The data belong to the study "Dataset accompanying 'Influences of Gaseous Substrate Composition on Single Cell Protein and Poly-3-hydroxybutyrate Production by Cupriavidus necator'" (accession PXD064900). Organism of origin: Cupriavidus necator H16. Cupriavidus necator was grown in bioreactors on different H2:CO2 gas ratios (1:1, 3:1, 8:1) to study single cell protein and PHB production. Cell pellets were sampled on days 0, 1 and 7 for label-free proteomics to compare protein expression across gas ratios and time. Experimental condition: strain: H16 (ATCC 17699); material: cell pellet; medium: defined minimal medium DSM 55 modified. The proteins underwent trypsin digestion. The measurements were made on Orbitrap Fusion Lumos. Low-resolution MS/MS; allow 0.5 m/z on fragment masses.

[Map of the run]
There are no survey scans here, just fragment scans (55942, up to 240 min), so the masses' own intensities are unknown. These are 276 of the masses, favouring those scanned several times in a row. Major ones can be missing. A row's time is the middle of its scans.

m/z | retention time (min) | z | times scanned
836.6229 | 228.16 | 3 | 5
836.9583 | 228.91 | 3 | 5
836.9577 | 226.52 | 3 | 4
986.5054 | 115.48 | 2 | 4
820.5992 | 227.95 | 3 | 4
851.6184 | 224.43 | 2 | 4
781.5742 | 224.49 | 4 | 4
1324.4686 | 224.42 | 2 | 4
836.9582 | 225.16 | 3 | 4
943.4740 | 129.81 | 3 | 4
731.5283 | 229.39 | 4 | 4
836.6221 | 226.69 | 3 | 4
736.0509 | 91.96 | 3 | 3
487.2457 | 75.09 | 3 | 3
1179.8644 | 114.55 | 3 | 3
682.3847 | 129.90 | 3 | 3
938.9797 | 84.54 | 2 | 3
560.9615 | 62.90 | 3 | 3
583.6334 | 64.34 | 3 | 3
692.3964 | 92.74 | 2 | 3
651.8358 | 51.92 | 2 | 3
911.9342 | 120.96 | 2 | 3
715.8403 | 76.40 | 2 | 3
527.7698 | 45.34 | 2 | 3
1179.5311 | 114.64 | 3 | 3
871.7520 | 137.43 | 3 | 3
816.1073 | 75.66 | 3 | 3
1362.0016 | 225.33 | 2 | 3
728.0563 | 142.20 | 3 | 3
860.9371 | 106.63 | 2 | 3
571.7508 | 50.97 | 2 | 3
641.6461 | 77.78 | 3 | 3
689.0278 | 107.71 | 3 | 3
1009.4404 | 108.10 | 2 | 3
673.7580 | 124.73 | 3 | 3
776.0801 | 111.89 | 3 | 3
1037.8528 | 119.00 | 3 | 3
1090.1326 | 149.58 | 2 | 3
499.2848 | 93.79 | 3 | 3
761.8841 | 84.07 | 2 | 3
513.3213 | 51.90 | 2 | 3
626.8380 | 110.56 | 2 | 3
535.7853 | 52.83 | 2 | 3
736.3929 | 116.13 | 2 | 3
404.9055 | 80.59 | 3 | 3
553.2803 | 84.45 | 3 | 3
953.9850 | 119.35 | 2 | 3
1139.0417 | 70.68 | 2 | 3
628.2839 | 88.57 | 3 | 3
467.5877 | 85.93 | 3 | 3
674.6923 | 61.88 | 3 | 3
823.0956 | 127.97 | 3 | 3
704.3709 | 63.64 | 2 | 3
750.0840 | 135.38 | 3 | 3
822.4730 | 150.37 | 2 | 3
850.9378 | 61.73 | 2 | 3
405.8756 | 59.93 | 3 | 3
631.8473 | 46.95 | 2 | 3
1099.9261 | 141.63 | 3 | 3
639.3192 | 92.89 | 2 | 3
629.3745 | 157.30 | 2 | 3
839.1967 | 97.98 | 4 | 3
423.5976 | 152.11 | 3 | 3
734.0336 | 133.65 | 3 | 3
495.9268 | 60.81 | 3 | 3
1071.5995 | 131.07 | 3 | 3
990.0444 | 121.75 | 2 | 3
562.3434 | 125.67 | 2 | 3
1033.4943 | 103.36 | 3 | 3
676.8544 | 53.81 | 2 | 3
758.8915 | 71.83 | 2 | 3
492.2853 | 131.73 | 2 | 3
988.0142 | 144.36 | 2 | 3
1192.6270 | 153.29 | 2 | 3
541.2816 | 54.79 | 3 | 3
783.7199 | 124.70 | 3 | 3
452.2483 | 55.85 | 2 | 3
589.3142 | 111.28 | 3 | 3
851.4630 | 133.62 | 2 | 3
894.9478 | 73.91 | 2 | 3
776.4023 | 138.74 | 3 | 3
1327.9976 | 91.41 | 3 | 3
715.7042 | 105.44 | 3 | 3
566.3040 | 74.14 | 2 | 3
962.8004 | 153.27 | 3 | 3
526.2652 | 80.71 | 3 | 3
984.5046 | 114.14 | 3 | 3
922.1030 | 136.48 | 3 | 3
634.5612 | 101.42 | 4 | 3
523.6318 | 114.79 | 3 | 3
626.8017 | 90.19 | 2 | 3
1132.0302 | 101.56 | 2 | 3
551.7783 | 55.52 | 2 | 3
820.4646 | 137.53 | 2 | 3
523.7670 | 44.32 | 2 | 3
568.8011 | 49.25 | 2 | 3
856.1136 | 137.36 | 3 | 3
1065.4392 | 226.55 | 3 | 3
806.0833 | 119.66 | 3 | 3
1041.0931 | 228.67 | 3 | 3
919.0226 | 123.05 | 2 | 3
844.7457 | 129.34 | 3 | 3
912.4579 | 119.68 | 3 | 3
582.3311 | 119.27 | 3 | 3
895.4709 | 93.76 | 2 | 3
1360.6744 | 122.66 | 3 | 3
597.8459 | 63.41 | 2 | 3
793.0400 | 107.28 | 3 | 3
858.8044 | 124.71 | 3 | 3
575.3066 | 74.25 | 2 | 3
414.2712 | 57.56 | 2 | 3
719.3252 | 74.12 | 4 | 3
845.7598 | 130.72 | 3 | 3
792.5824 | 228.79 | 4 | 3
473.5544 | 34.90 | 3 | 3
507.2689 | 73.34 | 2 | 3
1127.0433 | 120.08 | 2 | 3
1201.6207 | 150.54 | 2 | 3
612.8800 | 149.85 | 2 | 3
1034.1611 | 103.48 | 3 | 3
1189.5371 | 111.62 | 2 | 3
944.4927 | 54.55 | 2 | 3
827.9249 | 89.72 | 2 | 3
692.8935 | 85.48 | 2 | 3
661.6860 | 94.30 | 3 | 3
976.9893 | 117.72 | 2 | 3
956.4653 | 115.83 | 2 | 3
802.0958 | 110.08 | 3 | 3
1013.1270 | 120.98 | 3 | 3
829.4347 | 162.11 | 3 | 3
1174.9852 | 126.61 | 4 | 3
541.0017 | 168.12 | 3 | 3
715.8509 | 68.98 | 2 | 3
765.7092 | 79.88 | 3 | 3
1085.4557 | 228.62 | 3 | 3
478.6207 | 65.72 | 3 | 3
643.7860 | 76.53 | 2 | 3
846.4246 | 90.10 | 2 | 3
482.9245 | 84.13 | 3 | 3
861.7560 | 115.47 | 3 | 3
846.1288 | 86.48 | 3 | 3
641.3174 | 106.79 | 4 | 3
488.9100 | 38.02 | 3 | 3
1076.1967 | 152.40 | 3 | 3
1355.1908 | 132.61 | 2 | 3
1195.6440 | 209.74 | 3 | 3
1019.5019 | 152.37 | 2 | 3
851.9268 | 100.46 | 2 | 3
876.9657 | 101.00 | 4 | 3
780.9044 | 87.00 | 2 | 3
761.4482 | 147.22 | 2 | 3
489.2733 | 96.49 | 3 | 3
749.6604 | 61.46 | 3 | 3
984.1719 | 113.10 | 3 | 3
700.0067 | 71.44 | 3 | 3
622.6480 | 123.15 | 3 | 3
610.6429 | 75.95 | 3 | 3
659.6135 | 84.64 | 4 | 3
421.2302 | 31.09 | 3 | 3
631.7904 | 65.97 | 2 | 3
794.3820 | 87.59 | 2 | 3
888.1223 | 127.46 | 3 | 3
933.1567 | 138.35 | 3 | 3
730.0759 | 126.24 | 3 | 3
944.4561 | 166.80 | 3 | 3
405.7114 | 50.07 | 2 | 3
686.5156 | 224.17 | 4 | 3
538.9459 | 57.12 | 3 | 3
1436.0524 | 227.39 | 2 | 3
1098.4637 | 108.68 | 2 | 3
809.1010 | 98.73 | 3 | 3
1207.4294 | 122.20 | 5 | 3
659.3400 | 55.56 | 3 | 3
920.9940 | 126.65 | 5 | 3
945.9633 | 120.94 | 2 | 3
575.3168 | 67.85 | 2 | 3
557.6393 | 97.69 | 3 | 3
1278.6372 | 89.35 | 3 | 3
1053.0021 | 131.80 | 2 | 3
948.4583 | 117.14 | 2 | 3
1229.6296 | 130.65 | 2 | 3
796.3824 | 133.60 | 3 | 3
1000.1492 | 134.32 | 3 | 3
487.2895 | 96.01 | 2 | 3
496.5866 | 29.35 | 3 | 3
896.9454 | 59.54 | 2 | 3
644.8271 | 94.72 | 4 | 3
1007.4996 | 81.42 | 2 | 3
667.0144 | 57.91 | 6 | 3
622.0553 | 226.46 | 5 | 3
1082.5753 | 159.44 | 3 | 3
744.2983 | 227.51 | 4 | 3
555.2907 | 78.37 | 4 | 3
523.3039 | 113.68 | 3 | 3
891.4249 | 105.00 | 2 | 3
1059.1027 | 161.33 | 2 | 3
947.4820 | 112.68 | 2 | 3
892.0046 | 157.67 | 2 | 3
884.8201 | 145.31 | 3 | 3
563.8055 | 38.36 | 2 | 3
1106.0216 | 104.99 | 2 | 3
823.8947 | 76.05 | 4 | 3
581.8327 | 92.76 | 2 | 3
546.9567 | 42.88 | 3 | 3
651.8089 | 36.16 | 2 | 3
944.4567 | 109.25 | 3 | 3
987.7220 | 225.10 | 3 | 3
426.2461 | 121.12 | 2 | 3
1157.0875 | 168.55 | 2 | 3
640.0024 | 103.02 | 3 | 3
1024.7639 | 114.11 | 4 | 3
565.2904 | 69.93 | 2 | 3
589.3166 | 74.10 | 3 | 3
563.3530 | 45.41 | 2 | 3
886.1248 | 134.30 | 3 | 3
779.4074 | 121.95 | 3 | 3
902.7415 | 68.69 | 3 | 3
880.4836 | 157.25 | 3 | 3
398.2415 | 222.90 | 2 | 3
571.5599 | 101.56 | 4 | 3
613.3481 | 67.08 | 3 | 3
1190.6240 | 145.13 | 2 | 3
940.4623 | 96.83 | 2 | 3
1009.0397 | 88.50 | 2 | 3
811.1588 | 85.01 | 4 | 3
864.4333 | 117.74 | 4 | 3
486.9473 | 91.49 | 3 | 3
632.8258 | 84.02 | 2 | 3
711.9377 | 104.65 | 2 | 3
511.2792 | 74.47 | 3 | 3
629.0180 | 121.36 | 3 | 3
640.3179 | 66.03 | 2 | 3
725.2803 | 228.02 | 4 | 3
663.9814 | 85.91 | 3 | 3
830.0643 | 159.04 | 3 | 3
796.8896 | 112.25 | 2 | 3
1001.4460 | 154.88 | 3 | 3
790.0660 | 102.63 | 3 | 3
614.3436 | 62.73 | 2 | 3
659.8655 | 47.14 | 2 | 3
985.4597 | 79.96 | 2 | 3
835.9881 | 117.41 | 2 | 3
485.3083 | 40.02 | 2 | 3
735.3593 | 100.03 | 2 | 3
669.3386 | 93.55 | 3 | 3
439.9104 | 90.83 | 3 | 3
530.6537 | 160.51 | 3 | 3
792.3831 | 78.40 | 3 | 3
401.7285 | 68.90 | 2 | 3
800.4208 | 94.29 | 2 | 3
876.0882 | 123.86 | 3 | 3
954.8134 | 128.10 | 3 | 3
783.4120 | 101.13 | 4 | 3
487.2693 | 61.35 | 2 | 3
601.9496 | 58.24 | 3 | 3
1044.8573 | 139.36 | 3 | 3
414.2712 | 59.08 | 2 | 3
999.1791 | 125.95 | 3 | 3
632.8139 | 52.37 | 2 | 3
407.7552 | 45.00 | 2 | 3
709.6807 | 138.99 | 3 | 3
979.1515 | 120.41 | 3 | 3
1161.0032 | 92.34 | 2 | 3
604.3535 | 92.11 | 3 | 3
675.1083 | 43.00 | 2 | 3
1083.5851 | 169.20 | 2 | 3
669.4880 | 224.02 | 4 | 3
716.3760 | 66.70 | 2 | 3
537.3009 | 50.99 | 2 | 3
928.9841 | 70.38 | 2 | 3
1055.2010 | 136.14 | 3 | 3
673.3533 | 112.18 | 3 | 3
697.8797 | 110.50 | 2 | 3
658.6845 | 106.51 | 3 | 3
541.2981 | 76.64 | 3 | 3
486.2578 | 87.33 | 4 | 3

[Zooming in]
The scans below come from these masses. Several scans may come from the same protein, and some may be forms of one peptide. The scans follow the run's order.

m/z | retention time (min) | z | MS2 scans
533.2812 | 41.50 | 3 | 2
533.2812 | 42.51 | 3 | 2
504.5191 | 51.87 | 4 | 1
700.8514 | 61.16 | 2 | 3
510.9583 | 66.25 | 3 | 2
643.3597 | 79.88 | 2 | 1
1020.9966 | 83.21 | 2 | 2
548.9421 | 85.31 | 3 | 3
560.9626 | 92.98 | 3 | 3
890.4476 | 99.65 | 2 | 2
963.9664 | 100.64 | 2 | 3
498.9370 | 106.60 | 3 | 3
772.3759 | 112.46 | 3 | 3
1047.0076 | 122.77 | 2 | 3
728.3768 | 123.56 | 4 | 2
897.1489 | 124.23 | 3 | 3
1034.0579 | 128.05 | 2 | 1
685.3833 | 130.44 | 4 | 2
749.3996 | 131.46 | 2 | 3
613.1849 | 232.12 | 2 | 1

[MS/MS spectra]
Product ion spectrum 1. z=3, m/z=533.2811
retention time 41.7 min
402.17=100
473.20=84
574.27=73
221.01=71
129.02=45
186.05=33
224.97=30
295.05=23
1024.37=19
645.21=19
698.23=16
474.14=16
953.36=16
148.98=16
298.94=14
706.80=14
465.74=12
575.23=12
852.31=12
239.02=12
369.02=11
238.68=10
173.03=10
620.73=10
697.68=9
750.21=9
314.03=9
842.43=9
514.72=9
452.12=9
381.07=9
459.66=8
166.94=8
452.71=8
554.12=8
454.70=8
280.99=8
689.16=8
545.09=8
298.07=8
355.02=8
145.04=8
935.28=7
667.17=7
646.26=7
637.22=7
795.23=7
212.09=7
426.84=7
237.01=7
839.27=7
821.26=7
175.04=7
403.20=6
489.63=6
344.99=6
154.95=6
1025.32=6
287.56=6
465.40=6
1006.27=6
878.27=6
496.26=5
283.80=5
Best match: GKPGPEATGGTATAGGLR (confidence 99%)
Source protein: Phospholipid-binding protein (H16_A0492, Q0KEC9)
Fragment annotation: 175.04 is y1; 173.03 is y3²⁺; 402.17 is y4; 473.20 is y5; 237.01 is y5²⁺; 574.27 is y6; 287.56 is y6²⁺; 645.21 is y7; 706.80 is y16²⁺; 186.05 is b2; 283.80 is b6²⁺; 637.22 is b7; 795.23 is b9; 852.31 is b10; 426.84 is b10²⁺; 953.36 is b11; 1024.37 is b12; 620.73 is y14-H2O²⁺; 935.28 is b11-H2O; 403.20 is y4 isotope; 474.14 is y5 isotope; 575.23 is y6 isotope; 646.26 is y7 isotope; 1025.32 is b12 isotope

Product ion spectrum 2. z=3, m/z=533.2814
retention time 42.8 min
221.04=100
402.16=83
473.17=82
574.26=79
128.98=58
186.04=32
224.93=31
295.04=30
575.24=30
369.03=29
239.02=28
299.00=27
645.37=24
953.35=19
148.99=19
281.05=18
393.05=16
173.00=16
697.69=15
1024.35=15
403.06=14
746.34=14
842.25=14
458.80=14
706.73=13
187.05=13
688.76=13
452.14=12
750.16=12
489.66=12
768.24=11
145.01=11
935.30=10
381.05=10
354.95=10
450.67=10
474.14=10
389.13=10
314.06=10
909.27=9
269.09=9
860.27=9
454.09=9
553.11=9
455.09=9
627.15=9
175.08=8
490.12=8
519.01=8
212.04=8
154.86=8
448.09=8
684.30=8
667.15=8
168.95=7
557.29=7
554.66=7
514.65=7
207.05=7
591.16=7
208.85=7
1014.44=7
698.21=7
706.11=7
Same precursor as scan 1. Shared peaks include scan 1's b12, y1, y3²⁺, y4, y5, y6, y7 and y16²⁺.
Best match: GKPGPEATGGTATAGGLR (confidence 99%)
Source protein: Phospholipid-binding protein (H16_A0492, Q0KEC9)
Fragment annotation: 175.08 is y1; 173.00 is y3²⁺; 402.16 is y4; 473.17 is y5; 574.26 is y6; 645.37 is y7; 746.34 is y8; 860.27 is y10; 706.73 is y16²⁺; 186.04 is b2; 953.35 is b11; 1024.35 is b12; 627.15 is b15²⁺; 557.29 is y6-NH3; 1014.44 is y12-H2O; 168.95 is b2-NH3; 389.13 is b9-H2O²⁺; 403.06 is y4 isotope; 474.14 is y5 isotope; 575.24 is y6 isotope

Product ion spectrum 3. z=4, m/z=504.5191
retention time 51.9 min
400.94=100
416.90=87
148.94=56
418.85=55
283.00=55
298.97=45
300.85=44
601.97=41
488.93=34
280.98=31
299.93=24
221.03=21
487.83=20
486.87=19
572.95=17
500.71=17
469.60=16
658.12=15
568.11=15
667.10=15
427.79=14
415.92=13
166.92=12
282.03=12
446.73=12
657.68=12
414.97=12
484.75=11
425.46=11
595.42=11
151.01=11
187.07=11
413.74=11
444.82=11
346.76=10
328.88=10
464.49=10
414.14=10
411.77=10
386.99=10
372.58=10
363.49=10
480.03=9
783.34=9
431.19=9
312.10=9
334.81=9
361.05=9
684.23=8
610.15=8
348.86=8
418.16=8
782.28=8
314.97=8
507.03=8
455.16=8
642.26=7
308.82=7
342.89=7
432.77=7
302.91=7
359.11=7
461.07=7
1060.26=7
Best match: no reliable match

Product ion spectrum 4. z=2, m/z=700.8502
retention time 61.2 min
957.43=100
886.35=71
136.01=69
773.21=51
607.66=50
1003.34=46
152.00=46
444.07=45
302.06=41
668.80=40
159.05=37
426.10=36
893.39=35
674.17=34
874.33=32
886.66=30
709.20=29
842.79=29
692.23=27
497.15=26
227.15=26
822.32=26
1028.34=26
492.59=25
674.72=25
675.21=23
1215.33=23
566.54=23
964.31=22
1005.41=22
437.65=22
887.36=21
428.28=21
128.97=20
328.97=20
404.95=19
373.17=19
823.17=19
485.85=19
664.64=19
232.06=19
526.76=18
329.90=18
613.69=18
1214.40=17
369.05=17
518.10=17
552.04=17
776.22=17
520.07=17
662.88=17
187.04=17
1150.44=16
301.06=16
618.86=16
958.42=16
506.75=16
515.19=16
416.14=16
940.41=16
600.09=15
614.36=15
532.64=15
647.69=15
Best match: SVDAAAIVM[Oxidation]GTHGR (confidence 99%)
Source protein: Universal stress protein, UspA family (H16_A0533, Q0KE88)
Fragment annotation: 232.06 is y2; 369.05 is y3; 674.17 is y6; 773.21 is y7; 886.35 is y8; 957.43 is y9; 1028.34 is y10; 1214.40 is y12; 607.66 is y12²⁺; 187.04 is b2; 302.06 is b3; 373.17 is b4; 444.07 is b5; 515.19 is b6; 874.33 is b9; 613.69 is b13²⁺; 940.41 is y9-NH3; 426.10 is b5-H2O; 497.15 is b6-H2O; 709.20 is b8-H2O; 159.05 is a2; 416.14 is a5; 958.42 is y9 isotope

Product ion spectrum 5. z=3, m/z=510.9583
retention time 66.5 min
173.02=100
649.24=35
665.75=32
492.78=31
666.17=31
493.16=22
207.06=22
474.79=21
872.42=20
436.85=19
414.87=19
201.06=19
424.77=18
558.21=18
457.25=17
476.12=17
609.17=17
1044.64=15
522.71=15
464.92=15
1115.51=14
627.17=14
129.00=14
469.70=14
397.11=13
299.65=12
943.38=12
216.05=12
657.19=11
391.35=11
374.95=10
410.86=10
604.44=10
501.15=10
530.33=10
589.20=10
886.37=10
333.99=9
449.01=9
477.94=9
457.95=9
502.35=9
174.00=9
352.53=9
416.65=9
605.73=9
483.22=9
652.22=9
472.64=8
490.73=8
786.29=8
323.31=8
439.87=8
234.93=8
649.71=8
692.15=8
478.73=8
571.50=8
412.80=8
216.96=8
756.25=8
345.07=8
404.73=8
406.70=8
Best match: TVNTATATQLINKR (confidence 99%)
Source protein: Rhodanese-like domain-containing protein (H16_A0333, Q0KET7)
Fragment annotation: 530.33 is y4; 872.42 is y7; 436.85 is y7²⁺; 943.38 is y8; 472.64 is y8²⁺; 1044.64 is y9; 522.71 is y9²⁺; 1115.51 is y10; 609.17 is y11²⁺; 665.75 is y12²⁺; 201.06 is b2; 501.15 is b10²⁺; 173.02 is a2; 558.21 is y10²⁺ or b11²⁺

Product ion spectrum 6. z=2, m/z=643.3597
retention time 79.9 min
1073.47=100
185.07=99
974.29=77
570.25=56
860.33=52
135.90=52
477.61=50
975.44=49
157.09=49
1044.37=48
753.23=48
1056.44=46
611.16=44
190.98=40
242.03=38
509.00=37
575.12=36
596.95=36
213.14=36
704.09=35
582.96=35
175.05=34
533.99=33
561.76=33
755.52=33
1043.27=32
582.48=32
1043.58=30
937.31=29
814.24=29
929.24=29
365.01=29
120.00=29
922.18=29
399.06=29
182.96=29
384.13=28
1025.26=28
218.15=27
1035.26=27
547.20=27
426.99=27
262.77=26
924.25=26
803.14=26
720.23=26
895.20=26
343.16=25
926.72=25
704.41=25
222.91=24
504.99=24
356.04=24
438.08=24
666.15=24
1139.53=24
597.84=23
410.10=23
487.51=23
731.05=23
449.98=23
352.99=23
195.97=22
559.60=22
Best match: IVVNGVEESLAR (confidence 99%)
Source protein: UDP-N-acetylmuramate--L-alanyl-gamma-D-glutamyl-meso-2,6-diaminoheptandioate ligase (murC1, Q0K6X9)
Fragment annotation: 175.05 is y1; 575.12 is y5; 704.09 is y6; 803.14 is y7; 860.33 is y8; 974.29 is y9; 1073.47 is y10; 213.14 is b2; 157.09 is y1-H2O; 185.07 is a2; 975.44 is y9 isotope

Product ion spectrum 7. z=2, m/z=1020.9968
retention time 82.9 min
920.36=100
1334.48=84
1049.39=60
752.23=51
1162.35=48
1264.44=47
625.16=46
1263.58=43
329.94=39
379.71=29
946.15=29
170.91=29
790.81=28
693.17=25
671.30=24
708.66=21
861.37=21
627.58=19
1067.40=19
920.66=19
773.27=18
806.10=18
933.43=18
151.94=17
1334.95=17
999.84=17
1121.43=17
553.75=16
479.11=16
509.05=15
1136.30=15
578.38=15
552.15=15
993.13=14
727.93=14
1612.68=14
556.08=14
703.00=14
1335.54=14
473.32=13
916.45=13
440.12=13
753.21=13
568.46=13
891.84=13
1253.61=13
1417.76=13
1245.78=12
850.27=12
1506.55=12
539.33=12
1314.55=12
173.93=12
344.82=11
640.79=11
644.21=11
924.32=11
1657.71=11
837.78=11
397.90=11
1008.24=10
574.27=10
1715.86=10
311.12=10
Best match: TSTSGTTAATLEPAPPGYYR (confidence 90%)
Source protein: LysM peptidoglycan-binding domain-containing protein (E6A55_12175, A0AAE6DGR4)
Fragment annotation: 752.23 is y6; 920.36 is y8; 1049.39 is y9; 1162.35 is y10; 1263.58 is y11; 1334.48 is y12; 1506.55 is y14; 1121.43 is b12; 170.91 is b2-H2O; 861.37 is b10-H2O; 753.21 is y6 isotope

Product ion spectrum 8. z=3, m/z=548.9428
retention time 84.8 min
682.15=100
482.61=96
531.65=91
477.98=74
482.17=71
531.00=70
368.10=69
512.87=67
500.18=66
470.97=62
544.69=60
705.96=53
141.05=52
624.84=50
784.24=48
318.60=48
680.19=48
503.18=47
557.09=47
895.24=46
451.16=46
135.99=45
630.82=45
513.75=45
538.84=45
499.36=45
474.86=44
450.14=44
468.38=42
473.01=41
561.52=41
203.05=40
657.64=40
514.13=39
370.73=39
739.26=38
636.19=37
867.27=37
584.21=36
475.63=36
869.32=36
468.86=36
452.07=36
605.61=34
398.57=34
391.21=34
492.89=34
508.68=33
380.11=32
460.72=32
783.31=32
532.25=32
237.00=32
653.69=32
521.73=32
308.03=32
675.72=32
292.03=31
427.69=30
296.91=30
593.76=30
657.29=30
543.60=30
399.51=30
Best match: unassigned

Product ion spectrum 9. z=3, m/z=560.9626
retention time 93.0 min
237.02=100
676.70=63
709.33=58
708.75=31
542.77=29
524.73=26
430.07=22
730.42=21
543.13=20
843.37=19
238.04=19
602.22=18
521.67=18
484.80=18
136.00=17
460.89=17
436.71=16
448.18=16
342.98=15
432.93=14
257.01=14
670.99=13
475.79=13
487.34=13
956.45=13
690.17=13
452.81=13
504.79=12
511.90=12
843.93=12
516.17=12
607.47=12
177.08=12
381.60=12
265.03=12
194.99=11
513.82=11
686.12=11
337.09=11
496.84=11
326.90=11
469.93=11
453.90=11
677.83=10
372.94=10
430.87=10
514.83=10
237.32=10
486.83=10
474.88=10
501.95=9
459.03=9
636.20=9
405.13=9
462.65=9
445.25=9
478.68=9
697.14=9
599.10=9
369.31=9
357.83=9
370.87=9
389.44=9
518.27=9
Best match: TYGM[Oxidation]GAQILKDVGVGR (confidence 90%)
Source protein: 3,4-dihydroxy-2-butanone 4-phosphate synthase (ribBA, Q0K7U0)
Fragment annotation: 487.34 is y5; 602.22 is y6; 730.42 is y7; 843.37 is y8; 956.45 is y9; 478.68 is y9²⁺; 542.77 is y10²⁺; 709.33 is y14²⁺; 265.03 is b2; 237.02 is a2; 136.00 is Imm-Y

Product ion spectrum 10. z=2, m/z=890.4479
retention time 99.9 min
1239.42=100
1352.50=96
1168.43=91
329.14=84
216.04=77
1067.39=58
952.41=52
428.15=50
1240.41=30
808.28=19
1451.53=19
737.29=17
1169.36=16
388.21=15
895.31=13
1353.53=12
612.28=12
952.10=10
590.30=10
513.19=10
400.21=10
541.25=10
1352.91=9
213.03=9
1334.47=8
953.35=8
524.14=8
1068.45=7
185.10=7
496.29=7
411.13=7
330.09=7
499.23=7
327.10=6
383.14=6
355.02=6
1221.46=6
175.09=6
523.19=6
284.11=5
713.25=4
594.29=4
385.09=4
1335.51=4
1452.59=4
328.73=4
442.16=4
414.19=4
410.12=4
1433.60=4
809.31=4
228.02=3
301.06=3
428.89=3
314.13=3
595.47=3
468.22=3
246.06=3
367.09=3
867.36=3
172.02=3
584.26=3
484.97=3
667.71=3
Best match: TNIVLATDGSAFSDAAAR (confidence 99%)
Source protein: Universal stress protein, UspA family (H16_A0533, Q0KE88)
Fragment annotation: 175.09 is y1; 246.06 is y2; 388.21 is y4; 590.30 is y6; 737.29 is y7; 808.28 is y8; 895.31 is y9; 952.41 is y10; 1067.39 is y11; 1168.43 is y12; 1239.42 is y13; 1352.50 is y14; 1451.53 is y15; 216.04 is b2; 329.14 is b3; 428.15 is b4; 541.25 is b5; 612.28 is b6; 713.25 is b7; 228.02 is y2-H2O; 1221.46 is y13-H2O; 1334.47 is y14-H2O; 1433.60 is y15-H2O; 410.12 is b4-H2O; 411.13 is b4-NH3; 523.19 is b5-H2O; 524.14 is b5-NH3; 594.29 is b6-H2O; 867.36 is b9-H2O; 301.06 is a3; 400.21 is a4; 513.19 is a5; 584.26 is a6; 809.31 is y8 isotope; 953.35 is y10 isotope; 1068.45 is y11 isotope; 1169.36 is y12 isotope; 1240.41 is y13 isotope; 1452.59 is y15 isotope

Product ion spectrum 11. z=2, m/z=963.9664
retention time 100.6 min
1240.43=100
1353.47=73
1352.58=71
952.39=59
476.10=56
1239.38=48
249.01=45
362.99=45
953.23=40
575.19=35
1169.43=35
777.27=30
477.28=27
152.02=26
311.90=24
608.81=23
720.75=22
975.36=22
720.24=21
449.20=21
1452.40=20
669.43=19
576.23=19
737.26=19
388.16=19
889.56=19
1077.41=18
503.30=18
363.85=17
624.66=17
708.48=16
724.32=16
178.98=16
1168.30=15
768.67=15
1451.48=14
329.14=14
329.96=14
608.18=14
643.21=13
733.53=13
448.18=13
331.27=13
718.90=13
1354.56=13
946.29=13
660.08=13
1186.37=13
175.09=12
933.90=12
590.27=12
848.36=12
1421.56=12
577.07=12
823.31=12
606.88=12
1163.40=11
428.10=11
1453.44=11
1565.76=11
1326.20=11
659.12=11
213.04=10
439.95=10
Compared with scan 10, the neutral mass is about 147.04 Da heavier. The peaks in common include that scan's y4, y6, y7, y10, y12, y13, y14 and y15. Moved by the same mass: scan 10's b2 to 362.99 (b3 here), b3 to 476.10 (b4 here), b4 to 575.19 (b5 here).
Best match: M[Oxidation]TNIVLATDGSAFSDAAAR (confidence 99%)
Source protein: Universal stress protein, UspA family (H16_A0533, Q0KE88)
Fragment annotation: 175.09 is y1; 388.16 is y4; 503.30 is y5; 590.27 is y6; 737.26 is y7; 952.39 is y10; 1168.30 is y12; 1239.38 is y13; 1352.58 is y14; 1451.48 is y15; 249.01 is b2; 362.99 is b3; 476.10 is b4; 575.19 is b5; 975.36 is b9; 720.24 is y7-NH3; 448.18 is a4 or y9²⁺; 953.23 is y10 isotope; 1353.47 is y14 isotope

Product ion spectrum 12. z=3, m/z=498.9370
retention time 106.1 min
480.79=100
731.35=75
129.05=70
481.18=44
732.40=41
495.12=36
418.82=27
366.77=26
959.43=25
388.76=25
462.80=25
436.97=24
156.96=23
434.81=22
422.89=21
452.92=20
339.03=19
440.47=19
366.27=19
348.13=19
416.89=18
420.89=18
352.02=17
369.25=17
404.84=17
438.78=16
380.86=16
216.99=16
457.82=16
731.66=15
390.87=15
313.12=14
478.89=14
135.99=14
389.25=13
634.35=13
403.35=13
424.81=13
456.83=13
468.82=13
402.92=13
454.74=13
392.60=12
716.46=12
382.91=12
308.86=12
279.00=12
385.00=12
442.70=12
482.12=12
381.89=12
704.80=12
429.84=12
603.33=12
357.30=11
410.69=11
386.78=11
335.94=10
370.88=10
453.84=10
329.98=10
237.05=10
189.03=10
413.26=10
Best match: GVDTYDIPAFLRK (confidence 90%)
Source protein: Cell division protein FtsZ (ftsZ, Q0K6M9)
Fragment annotation: 634.35 is y5; 731.35 is y6; 366.27 is y6²⁺; 422.89 is y7²⁺; 959.43 is y8; 480.79 is y8²⁺; 156.96 is b2; 382.91 is b7²⁺; 129.05 is a2 or y1-H2O; 135.99 is Imm-Y

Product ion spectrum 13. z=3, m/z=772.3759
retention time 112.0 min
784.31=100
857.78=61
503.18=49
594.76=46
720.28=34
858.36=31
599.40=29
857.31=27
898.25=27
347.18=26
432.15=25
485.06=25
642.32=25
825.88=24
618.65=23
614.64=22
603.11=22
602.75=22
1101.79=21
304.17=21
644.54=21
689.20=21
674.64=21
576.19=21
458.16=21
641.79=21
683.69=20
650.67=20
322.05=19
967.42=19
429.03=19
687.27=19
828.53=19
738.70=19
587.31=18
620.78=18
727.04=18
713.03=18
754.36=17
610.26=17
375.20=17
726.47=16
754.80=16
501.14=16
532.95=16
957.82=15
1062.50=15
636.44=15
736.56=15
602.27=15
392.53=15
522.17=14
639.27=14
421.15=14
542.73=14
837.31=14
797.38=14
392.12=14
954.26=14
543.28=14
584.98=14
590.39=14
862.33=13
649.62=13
Best match: VGFAQVGPEFEEAGIPHVEM[Oxidation]R (confidence 99%)
Source protein: GNAT family N-acetyltransferase (H16_A1564, Q0KBC5)
Fragment annotation: 322.05 is y2; 687.27 is y5; 784.31 is y6; 954.26 is y8; 857.78 is y15²⁺; 720.28 is y19³⁺; 304.17 is b3; 375.20 is b4; 503.18 is b5; 602.27 is b6; 642.32 is y11²⁺ or b7-NH3

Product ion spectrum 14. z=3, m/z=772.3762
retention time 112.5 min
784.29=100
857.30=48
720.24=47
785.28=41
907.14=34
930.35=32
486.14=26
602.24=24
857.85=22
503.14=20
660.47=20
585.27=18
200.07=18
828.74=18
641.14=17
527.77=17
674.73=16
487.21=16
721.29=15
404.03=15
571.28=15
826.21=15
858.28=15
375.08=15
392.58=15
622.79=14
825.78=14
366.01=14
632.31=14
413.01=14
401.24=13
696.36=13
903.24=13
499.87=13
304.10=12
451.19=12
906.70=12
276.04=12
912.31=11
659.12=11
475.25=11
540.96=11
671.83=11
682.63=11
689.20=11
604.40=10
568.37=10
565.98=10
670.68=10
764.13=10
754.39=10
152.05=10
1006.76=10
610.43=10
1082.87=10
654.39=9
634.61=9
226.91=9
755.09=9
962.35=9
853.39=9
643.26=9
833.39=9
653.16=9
The same precursor as scan 13. Recurring here: that scan's b3, b4, b5, b6, y6, y15²⁺ and y19³⁺.
Best match: VGFAQVGPEFEEAGIPHVEM[Oxidation]R (confidence 90%)
Source protein: GNAT family N-acetyltransferase (H16_A1564, Q0KBC5)
Fragment annotation: 451.19 is y3; 784.29 is y6; 828.74 is y14²⁺; 857.30 is y15²⁺; 907.14 is y16²⁺; 1006.76 is y18²⁺; 720.24 is y19³⁺; 304.10 is b3; 375.08 is b4; 503.14 is b5; 602.24 is b6; 659.12 is b7; 486.14 is b5-NH3; 585.27 is b6-NH3; 785.28 is y6 isotope

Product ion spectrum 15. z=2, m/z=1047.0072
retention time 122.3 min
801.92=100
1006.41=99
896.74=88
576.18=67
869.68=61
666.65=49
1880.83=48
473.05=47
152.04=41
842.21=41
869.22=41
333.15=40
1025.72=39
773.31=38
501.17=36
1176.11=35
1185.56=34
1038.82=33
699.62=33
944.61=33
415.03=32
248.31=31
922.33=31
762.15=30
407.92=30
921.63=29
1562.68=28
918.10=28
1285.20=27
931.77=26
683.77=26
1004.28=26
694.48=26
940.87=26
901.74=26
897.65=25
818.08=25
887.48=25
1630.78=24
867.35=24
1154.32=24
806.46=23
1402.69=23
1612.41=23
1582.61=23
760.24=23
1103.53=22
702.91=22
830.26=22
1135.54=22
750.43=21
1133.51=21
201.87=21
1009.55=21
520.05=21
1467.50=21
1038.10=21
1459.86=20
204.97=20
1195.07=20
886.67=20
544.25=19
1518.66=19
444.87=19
Best match: TLSPLDM[Oxidation]DTVLESVENTGR (confidence 80%); alternatively none of these (confidence 20%)
Source protein: Acetoin:2,6-dichlorophenolindophenol oxidoreductase subunit beta (acoB, P27746), if the peptide is right
Fragment annotation: 333.15 is y3; 576.18 is y5; 762.15 is y7; 1004.28 is y9; 1103.53 is y10; 896.74 is y16²⁺; 887.48 is y16-H2O²⁺; 1038.10 is precursor-H2O²⁺; 1038.82 is precursor-NH3²⁺

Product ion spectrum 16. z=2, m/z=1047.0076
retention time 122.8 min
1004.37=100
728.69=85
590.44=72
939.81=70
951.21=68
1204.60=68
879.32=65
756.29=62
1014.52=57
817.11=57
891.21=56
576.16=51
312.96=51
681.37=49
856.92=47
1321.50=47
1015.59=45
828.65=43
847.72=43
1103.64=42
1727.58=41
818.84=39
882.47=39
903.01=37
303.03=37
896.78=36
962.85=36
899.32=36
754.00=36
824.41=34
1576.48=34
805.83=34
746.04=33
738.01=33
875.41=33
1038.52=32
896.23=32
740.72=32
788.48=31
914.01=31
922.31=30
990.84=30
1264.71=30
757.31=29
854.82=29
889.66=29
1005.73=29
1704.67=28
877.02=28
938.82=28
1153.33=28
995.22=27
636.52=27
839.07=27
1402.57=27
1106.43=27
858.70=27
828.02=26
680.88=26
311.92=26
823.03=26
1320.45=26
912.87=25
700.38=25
Best match: TLSPLDM[Oxidation]DTVLESVENTGR (confidence 90%)
Source protein: Acetoin:2,6-dichlorophenolindophenol oxidoreductase subunit beta (acoB, P27746)
Fragment annotation: 576.16 is y5; 891.21 is y8; 1004.37 is y9; 1103.64 is y10; 1204.60 is y11; 847.72 is y15²⁺; 939.81 is y17²⁺; 839.07 is y15-H2O²⁺; 756.29 is b7-H2O; 757.31 is b7-H2O isotope

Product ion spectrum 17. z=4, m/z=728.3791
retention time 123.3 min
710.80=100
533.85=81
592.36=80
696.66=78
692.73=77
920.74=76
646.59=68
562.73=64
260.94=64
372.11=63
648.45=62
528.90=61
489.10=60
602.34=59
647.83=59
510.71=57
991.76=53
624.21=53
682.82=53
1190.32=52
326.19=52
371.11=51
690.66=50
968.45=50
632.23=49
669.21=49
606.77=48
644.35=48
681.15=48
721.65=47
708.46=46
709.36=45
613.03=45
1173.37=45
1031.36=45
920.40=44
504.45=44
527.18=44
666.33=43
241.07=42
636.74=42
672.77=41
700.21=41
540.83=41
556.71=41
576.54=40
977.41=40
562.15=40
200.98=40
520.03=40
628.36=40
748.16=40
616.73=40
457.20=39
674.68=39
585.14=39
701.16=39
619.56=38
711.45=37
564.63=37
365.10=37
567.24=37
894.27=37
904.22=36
Best match: not identified

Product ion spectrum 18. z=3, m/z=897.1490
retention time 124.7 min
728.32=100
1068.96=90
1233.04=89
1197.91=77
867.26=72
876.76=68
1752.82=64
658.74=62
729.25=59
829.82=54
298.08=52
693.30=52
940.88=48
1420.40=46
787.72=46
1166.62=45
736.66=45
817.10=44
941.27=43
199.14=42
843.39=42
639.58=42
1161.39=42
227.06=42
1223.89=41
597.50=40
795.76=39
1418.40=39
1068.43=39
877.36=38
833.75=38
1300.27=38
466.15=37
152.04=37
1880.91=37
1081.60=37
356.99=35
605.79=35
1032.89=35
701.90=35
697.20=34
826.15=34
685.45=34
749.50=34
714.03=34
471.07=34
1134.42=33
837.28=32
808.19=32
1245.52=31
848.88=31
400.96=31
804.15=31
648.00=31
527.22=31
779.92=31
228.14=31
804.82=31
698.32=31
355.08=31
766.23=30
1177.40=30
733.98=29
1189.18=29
Best match: LLAADAAAIGAPHVIEYGIDGPGAATVR (confidence 90%)
Source protein: UDP-N-acetylmuramoyl-L-alanyl-D-glutamate--2,6-diaminopimelate ligase (murE, Q0K6L9)
Fragment annotation: 728.32 is y8; 843.39 is y9; 876.76 is y17²⁺; 940.88 is y19²⁺; 1032.89 is y21²⁺; 1068.43 is y22²⁺; 1161.39 is y24²⁺; 227.06 is b2; 298.08 is b3; 697.20 is b8; 693.30 is b15²⁺; 466.15 is b5-H2O; 199.14 is a2; 867.26 is b18²⁺ or b10; 729.25 is y8 isotope

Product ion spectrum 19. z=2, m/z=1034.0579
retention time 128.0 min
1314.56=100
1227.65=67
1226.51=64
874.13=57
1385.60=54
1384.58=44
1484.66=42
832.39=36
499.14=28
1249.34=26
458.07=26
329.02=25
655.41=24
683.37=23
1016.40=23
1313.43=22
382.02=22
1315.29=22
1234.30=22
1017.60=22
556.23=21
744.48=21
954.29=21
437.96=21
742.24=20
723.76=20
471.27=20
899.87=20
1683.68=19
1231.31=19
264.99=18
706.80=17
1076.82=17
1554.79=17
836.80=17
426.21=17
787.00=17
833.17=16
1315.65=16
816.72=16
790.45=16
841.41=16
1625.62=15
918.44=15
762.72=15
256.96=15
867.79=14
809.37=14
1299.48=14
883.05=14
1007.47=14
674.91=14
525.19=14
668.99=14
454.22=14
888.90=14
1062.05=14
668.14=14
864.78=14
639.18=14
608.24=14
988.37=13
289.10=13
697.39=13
Best match: LAAEQAVASPLLEGVDLSGAR (confidence 90%)
Source protein: Cell division protein FtsZ (ftsZ, Q0K6M9)
Fragment annotation: 1016.40 is y10; 1226.51 is y12; 1313.43 is y13; 1384.58 is y14; 742.24 is y15²⁺; 1554.79 is y16; 683.37 is b7; 841.41 is b9; 556.23 is a6 or y11-H2O²⁺

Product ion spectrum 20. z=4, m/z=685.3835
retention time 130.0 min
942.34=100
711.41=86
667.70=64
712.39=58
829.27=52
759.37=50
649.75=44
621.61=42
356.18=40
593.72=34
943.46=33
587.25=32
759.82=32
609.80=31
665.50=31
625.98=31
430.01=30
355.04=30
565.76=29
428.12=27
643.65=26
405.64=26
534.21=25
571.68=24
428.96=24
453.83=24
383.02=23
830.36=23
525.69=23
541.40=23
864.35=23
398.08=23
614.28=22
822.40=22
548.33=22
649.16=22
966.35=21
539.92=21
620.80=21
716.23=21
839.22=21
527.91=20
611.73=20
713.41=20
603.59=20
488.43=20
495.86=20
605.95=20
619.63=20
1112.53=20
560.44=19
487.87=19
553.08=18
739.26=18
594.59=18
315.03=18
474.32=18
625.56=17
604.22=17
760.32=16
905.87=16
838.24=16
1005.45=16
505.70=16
Best match: DARPADLVQPGHIFPLTAQPGGVLIR (confidence 90%)
Source protein: 3,4-dihydroxy-2-butanone 4-phosphate synthase (ribBA, Q0K7U0)
Fragment annotation: 614.28 is y6; 711.41 is y7; 667.70 is y19³⁺; 739.26 is b7; 966.35 is b9; 759.37 is b14²⁺; 864.35 is b16²⁺; 838.24 is b8 or y16²⁺

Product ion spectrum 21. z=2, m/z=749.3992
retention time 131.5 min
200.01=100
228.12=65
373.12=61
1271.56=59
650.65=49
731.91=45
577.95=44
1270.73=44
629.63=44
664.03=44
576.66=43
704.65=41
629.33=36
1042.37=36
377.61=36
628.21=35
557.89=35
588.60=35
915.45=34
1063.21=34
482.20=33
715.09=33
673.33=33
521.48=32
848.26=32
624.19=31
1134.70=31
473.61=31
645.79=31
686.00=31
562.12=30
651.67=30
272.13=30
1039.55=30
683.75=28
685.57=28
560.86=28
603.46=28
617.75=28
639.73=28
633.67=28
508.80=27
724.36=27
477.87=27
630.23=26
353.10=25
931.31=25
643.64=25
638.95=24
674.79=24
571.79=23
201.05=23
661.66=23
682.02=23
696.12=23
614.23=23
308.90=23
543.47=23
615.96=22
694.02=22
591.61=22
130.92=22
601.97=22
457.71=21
Best match: NLDLDAVEAAITPR (confidence 90%)
Source protein: DegT/DnrJ/EryC1/StrS aminotransferase family protein (H16_B1639, Q0K0Q0)
Fragment annotation: 272.13 is y2; 373.12 is y3; 628.21 is y6; 1042.37 is y10; 1270.73 is y12; 228.12 is b2; 624.19 is b6-H2O; 724.36 is b7-NH3; 200.01 is a2; 614.23 is a6

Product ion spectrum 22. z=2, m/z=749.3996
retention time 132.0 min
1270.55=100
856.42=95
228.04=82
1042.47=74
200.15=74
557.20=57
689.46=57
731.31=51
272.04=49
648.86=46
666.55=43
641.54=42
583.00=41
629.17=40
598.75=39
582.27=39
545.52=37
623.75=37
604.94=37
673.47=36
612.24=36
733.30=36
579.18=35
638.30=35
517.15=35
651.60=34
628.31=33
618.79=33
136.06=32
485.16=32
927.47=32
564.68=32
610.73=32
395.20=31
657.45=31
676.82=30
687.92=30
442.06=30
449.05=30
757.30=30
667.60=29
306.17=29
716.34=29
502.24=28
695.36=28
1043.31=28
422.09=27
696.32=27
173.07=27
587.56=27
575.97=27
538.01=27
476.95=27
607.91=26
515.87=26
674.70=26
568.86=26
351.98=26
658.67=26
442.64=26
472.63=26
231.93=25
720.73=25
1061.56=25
The same precursor as scan 21. Shared peaks include scan 21's b2, y2, y6, y10 and y12.
Best match: NLDLDAVEAAITPR (confidence 99%)
Source protein: DegT/DnrJ/EryC1/StrS aminotransferase family protein (H16_B1639, Q0K0Q0)
Fragment annotation: 272.04 is y2; 557.20 is y5; 628.31 is y6; 757.30 is y7; 856.42 is y8; 927.47 is y9; 1042.47 is y10; 1270.55 is y12; 228.04 is b2; 200.15 is a2; 1043.31 is y10 isotope

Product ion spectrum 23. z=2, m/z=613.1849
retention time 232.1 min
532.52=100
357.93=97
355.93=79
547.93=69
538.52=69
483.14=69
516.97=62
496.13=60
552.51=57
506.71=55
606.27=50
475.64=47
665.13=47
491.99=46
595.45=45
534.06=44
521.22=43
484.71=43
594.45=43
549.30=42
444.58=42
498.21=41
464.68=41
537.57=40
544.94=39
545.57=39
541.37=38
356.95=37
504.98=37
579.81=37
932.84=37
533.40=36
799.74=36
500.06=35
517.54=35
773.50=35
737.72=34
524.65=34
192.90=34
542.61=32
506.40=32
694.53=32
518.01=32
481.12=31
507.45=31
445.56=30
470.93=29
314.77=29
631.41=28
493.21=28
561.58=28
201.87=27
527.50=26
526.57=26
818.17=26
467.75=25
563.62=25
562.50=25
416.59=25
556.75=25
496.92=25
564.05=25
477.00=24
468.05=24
Best match: not identified

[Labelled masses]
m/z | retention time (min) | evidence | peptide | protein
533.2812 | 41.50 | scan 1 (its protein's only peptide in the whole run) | GKPGPEATGGTATAGGLR | Phospholipid-binding protein (Q0KEC9) (rests on one peptide)
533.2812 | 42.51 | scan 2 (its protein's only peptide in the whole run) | GKPGPEATGGTATAGGLR | Phospholipid-binding protein (Q0KEC9) (rests on one peptide)
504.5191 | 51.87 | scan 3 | unknown | -
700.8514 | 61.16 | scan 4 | SVDAAAIVM[Oxidation]GTHGR | Universal stress protein, UspA family (Q0KE88)
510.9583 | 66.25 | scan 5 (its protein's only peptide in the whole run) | TVNTATATQLINKR | Rhodanese-like domain-containing protein (Q0KET7) (rests on one peptide)
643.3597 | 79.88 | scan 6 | IVVNGVEESLAR | murC1
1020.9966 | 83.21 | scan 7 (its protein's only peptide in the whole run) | TSTSGTTAATLEPAPPGYYR | LysM peptidoglycan-binding domain-containing protein (A0AAE6DGR4) (rests on one peptide)
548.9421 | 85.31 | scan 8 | unknown | -
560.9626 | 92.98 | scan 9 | TYGM[Oxidation]GAQILKDVGVGR | ribBA
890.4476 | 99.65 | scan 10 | TNIVLATDGSAFSDAAAR | Universal stress protein, UspA family (Q0KE88)
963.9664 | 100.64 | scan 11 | M[Oxidation]TNIVLATDGSAFSDAAAR | Universal stress protein, UspA family (Q0KE88)
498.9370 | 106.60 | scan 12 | GVDTYDIPAFLRK | ftsZ
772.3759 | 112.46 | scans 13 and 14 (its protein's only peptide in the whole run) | VGFAQVGPEFEEAGIPHVEM[Oxidation]R | GNAT family N-acetyltransferase (Q0KBC5) (rests on one peptide)
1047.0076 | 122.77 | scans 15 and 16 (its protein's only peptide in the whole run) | TLSPLDM[Oxidation]DTVLESVENTGR | acoB (rests on one peptide)
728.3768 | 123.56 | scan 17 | unknown | -
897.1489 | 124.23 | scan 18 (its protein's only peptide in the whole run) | LLAADAAAIGAPHVIEYGIDGPGAATVR | murE (rests on one peptide)
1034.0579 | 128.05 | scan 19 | LAAEQAVASPLLEGVDLSGAR | ftsZ
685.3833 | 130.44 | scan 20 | DARPADLVQPGHIFPLTAQPGGVLIR | ribBA
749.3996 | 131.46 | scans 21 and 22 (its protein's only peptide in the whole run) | NLDLDAVEAAITPR | DegT/DnrJ/EryC1/StrS aminotransferase family protein (Q0K0Q0) (rests on one peptide)
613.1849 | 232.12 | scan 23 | unknown | -

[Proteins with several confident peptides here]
- Scans 4, 10 and 11: 3 peptides of Universal stress protein, UspA family (H16_A0533, Q0KE88). These scans cover residues 16-34 and 115-128 of its 161 residues.
- Scans 9 and 20: 2 peptides of 3,4-dihydroxy-2-butanone 4-phosphate synthase (ribBA, Q0K7U0). These scans cover residues 157-182 and 365-380 of its 411 residues.
- Scans 12 and 19: 2 peptides of Cell division protein FtsZ (ftsZ, Q0K6M9). These scans cover residues 238-258 and 382-394 of its 397 residues.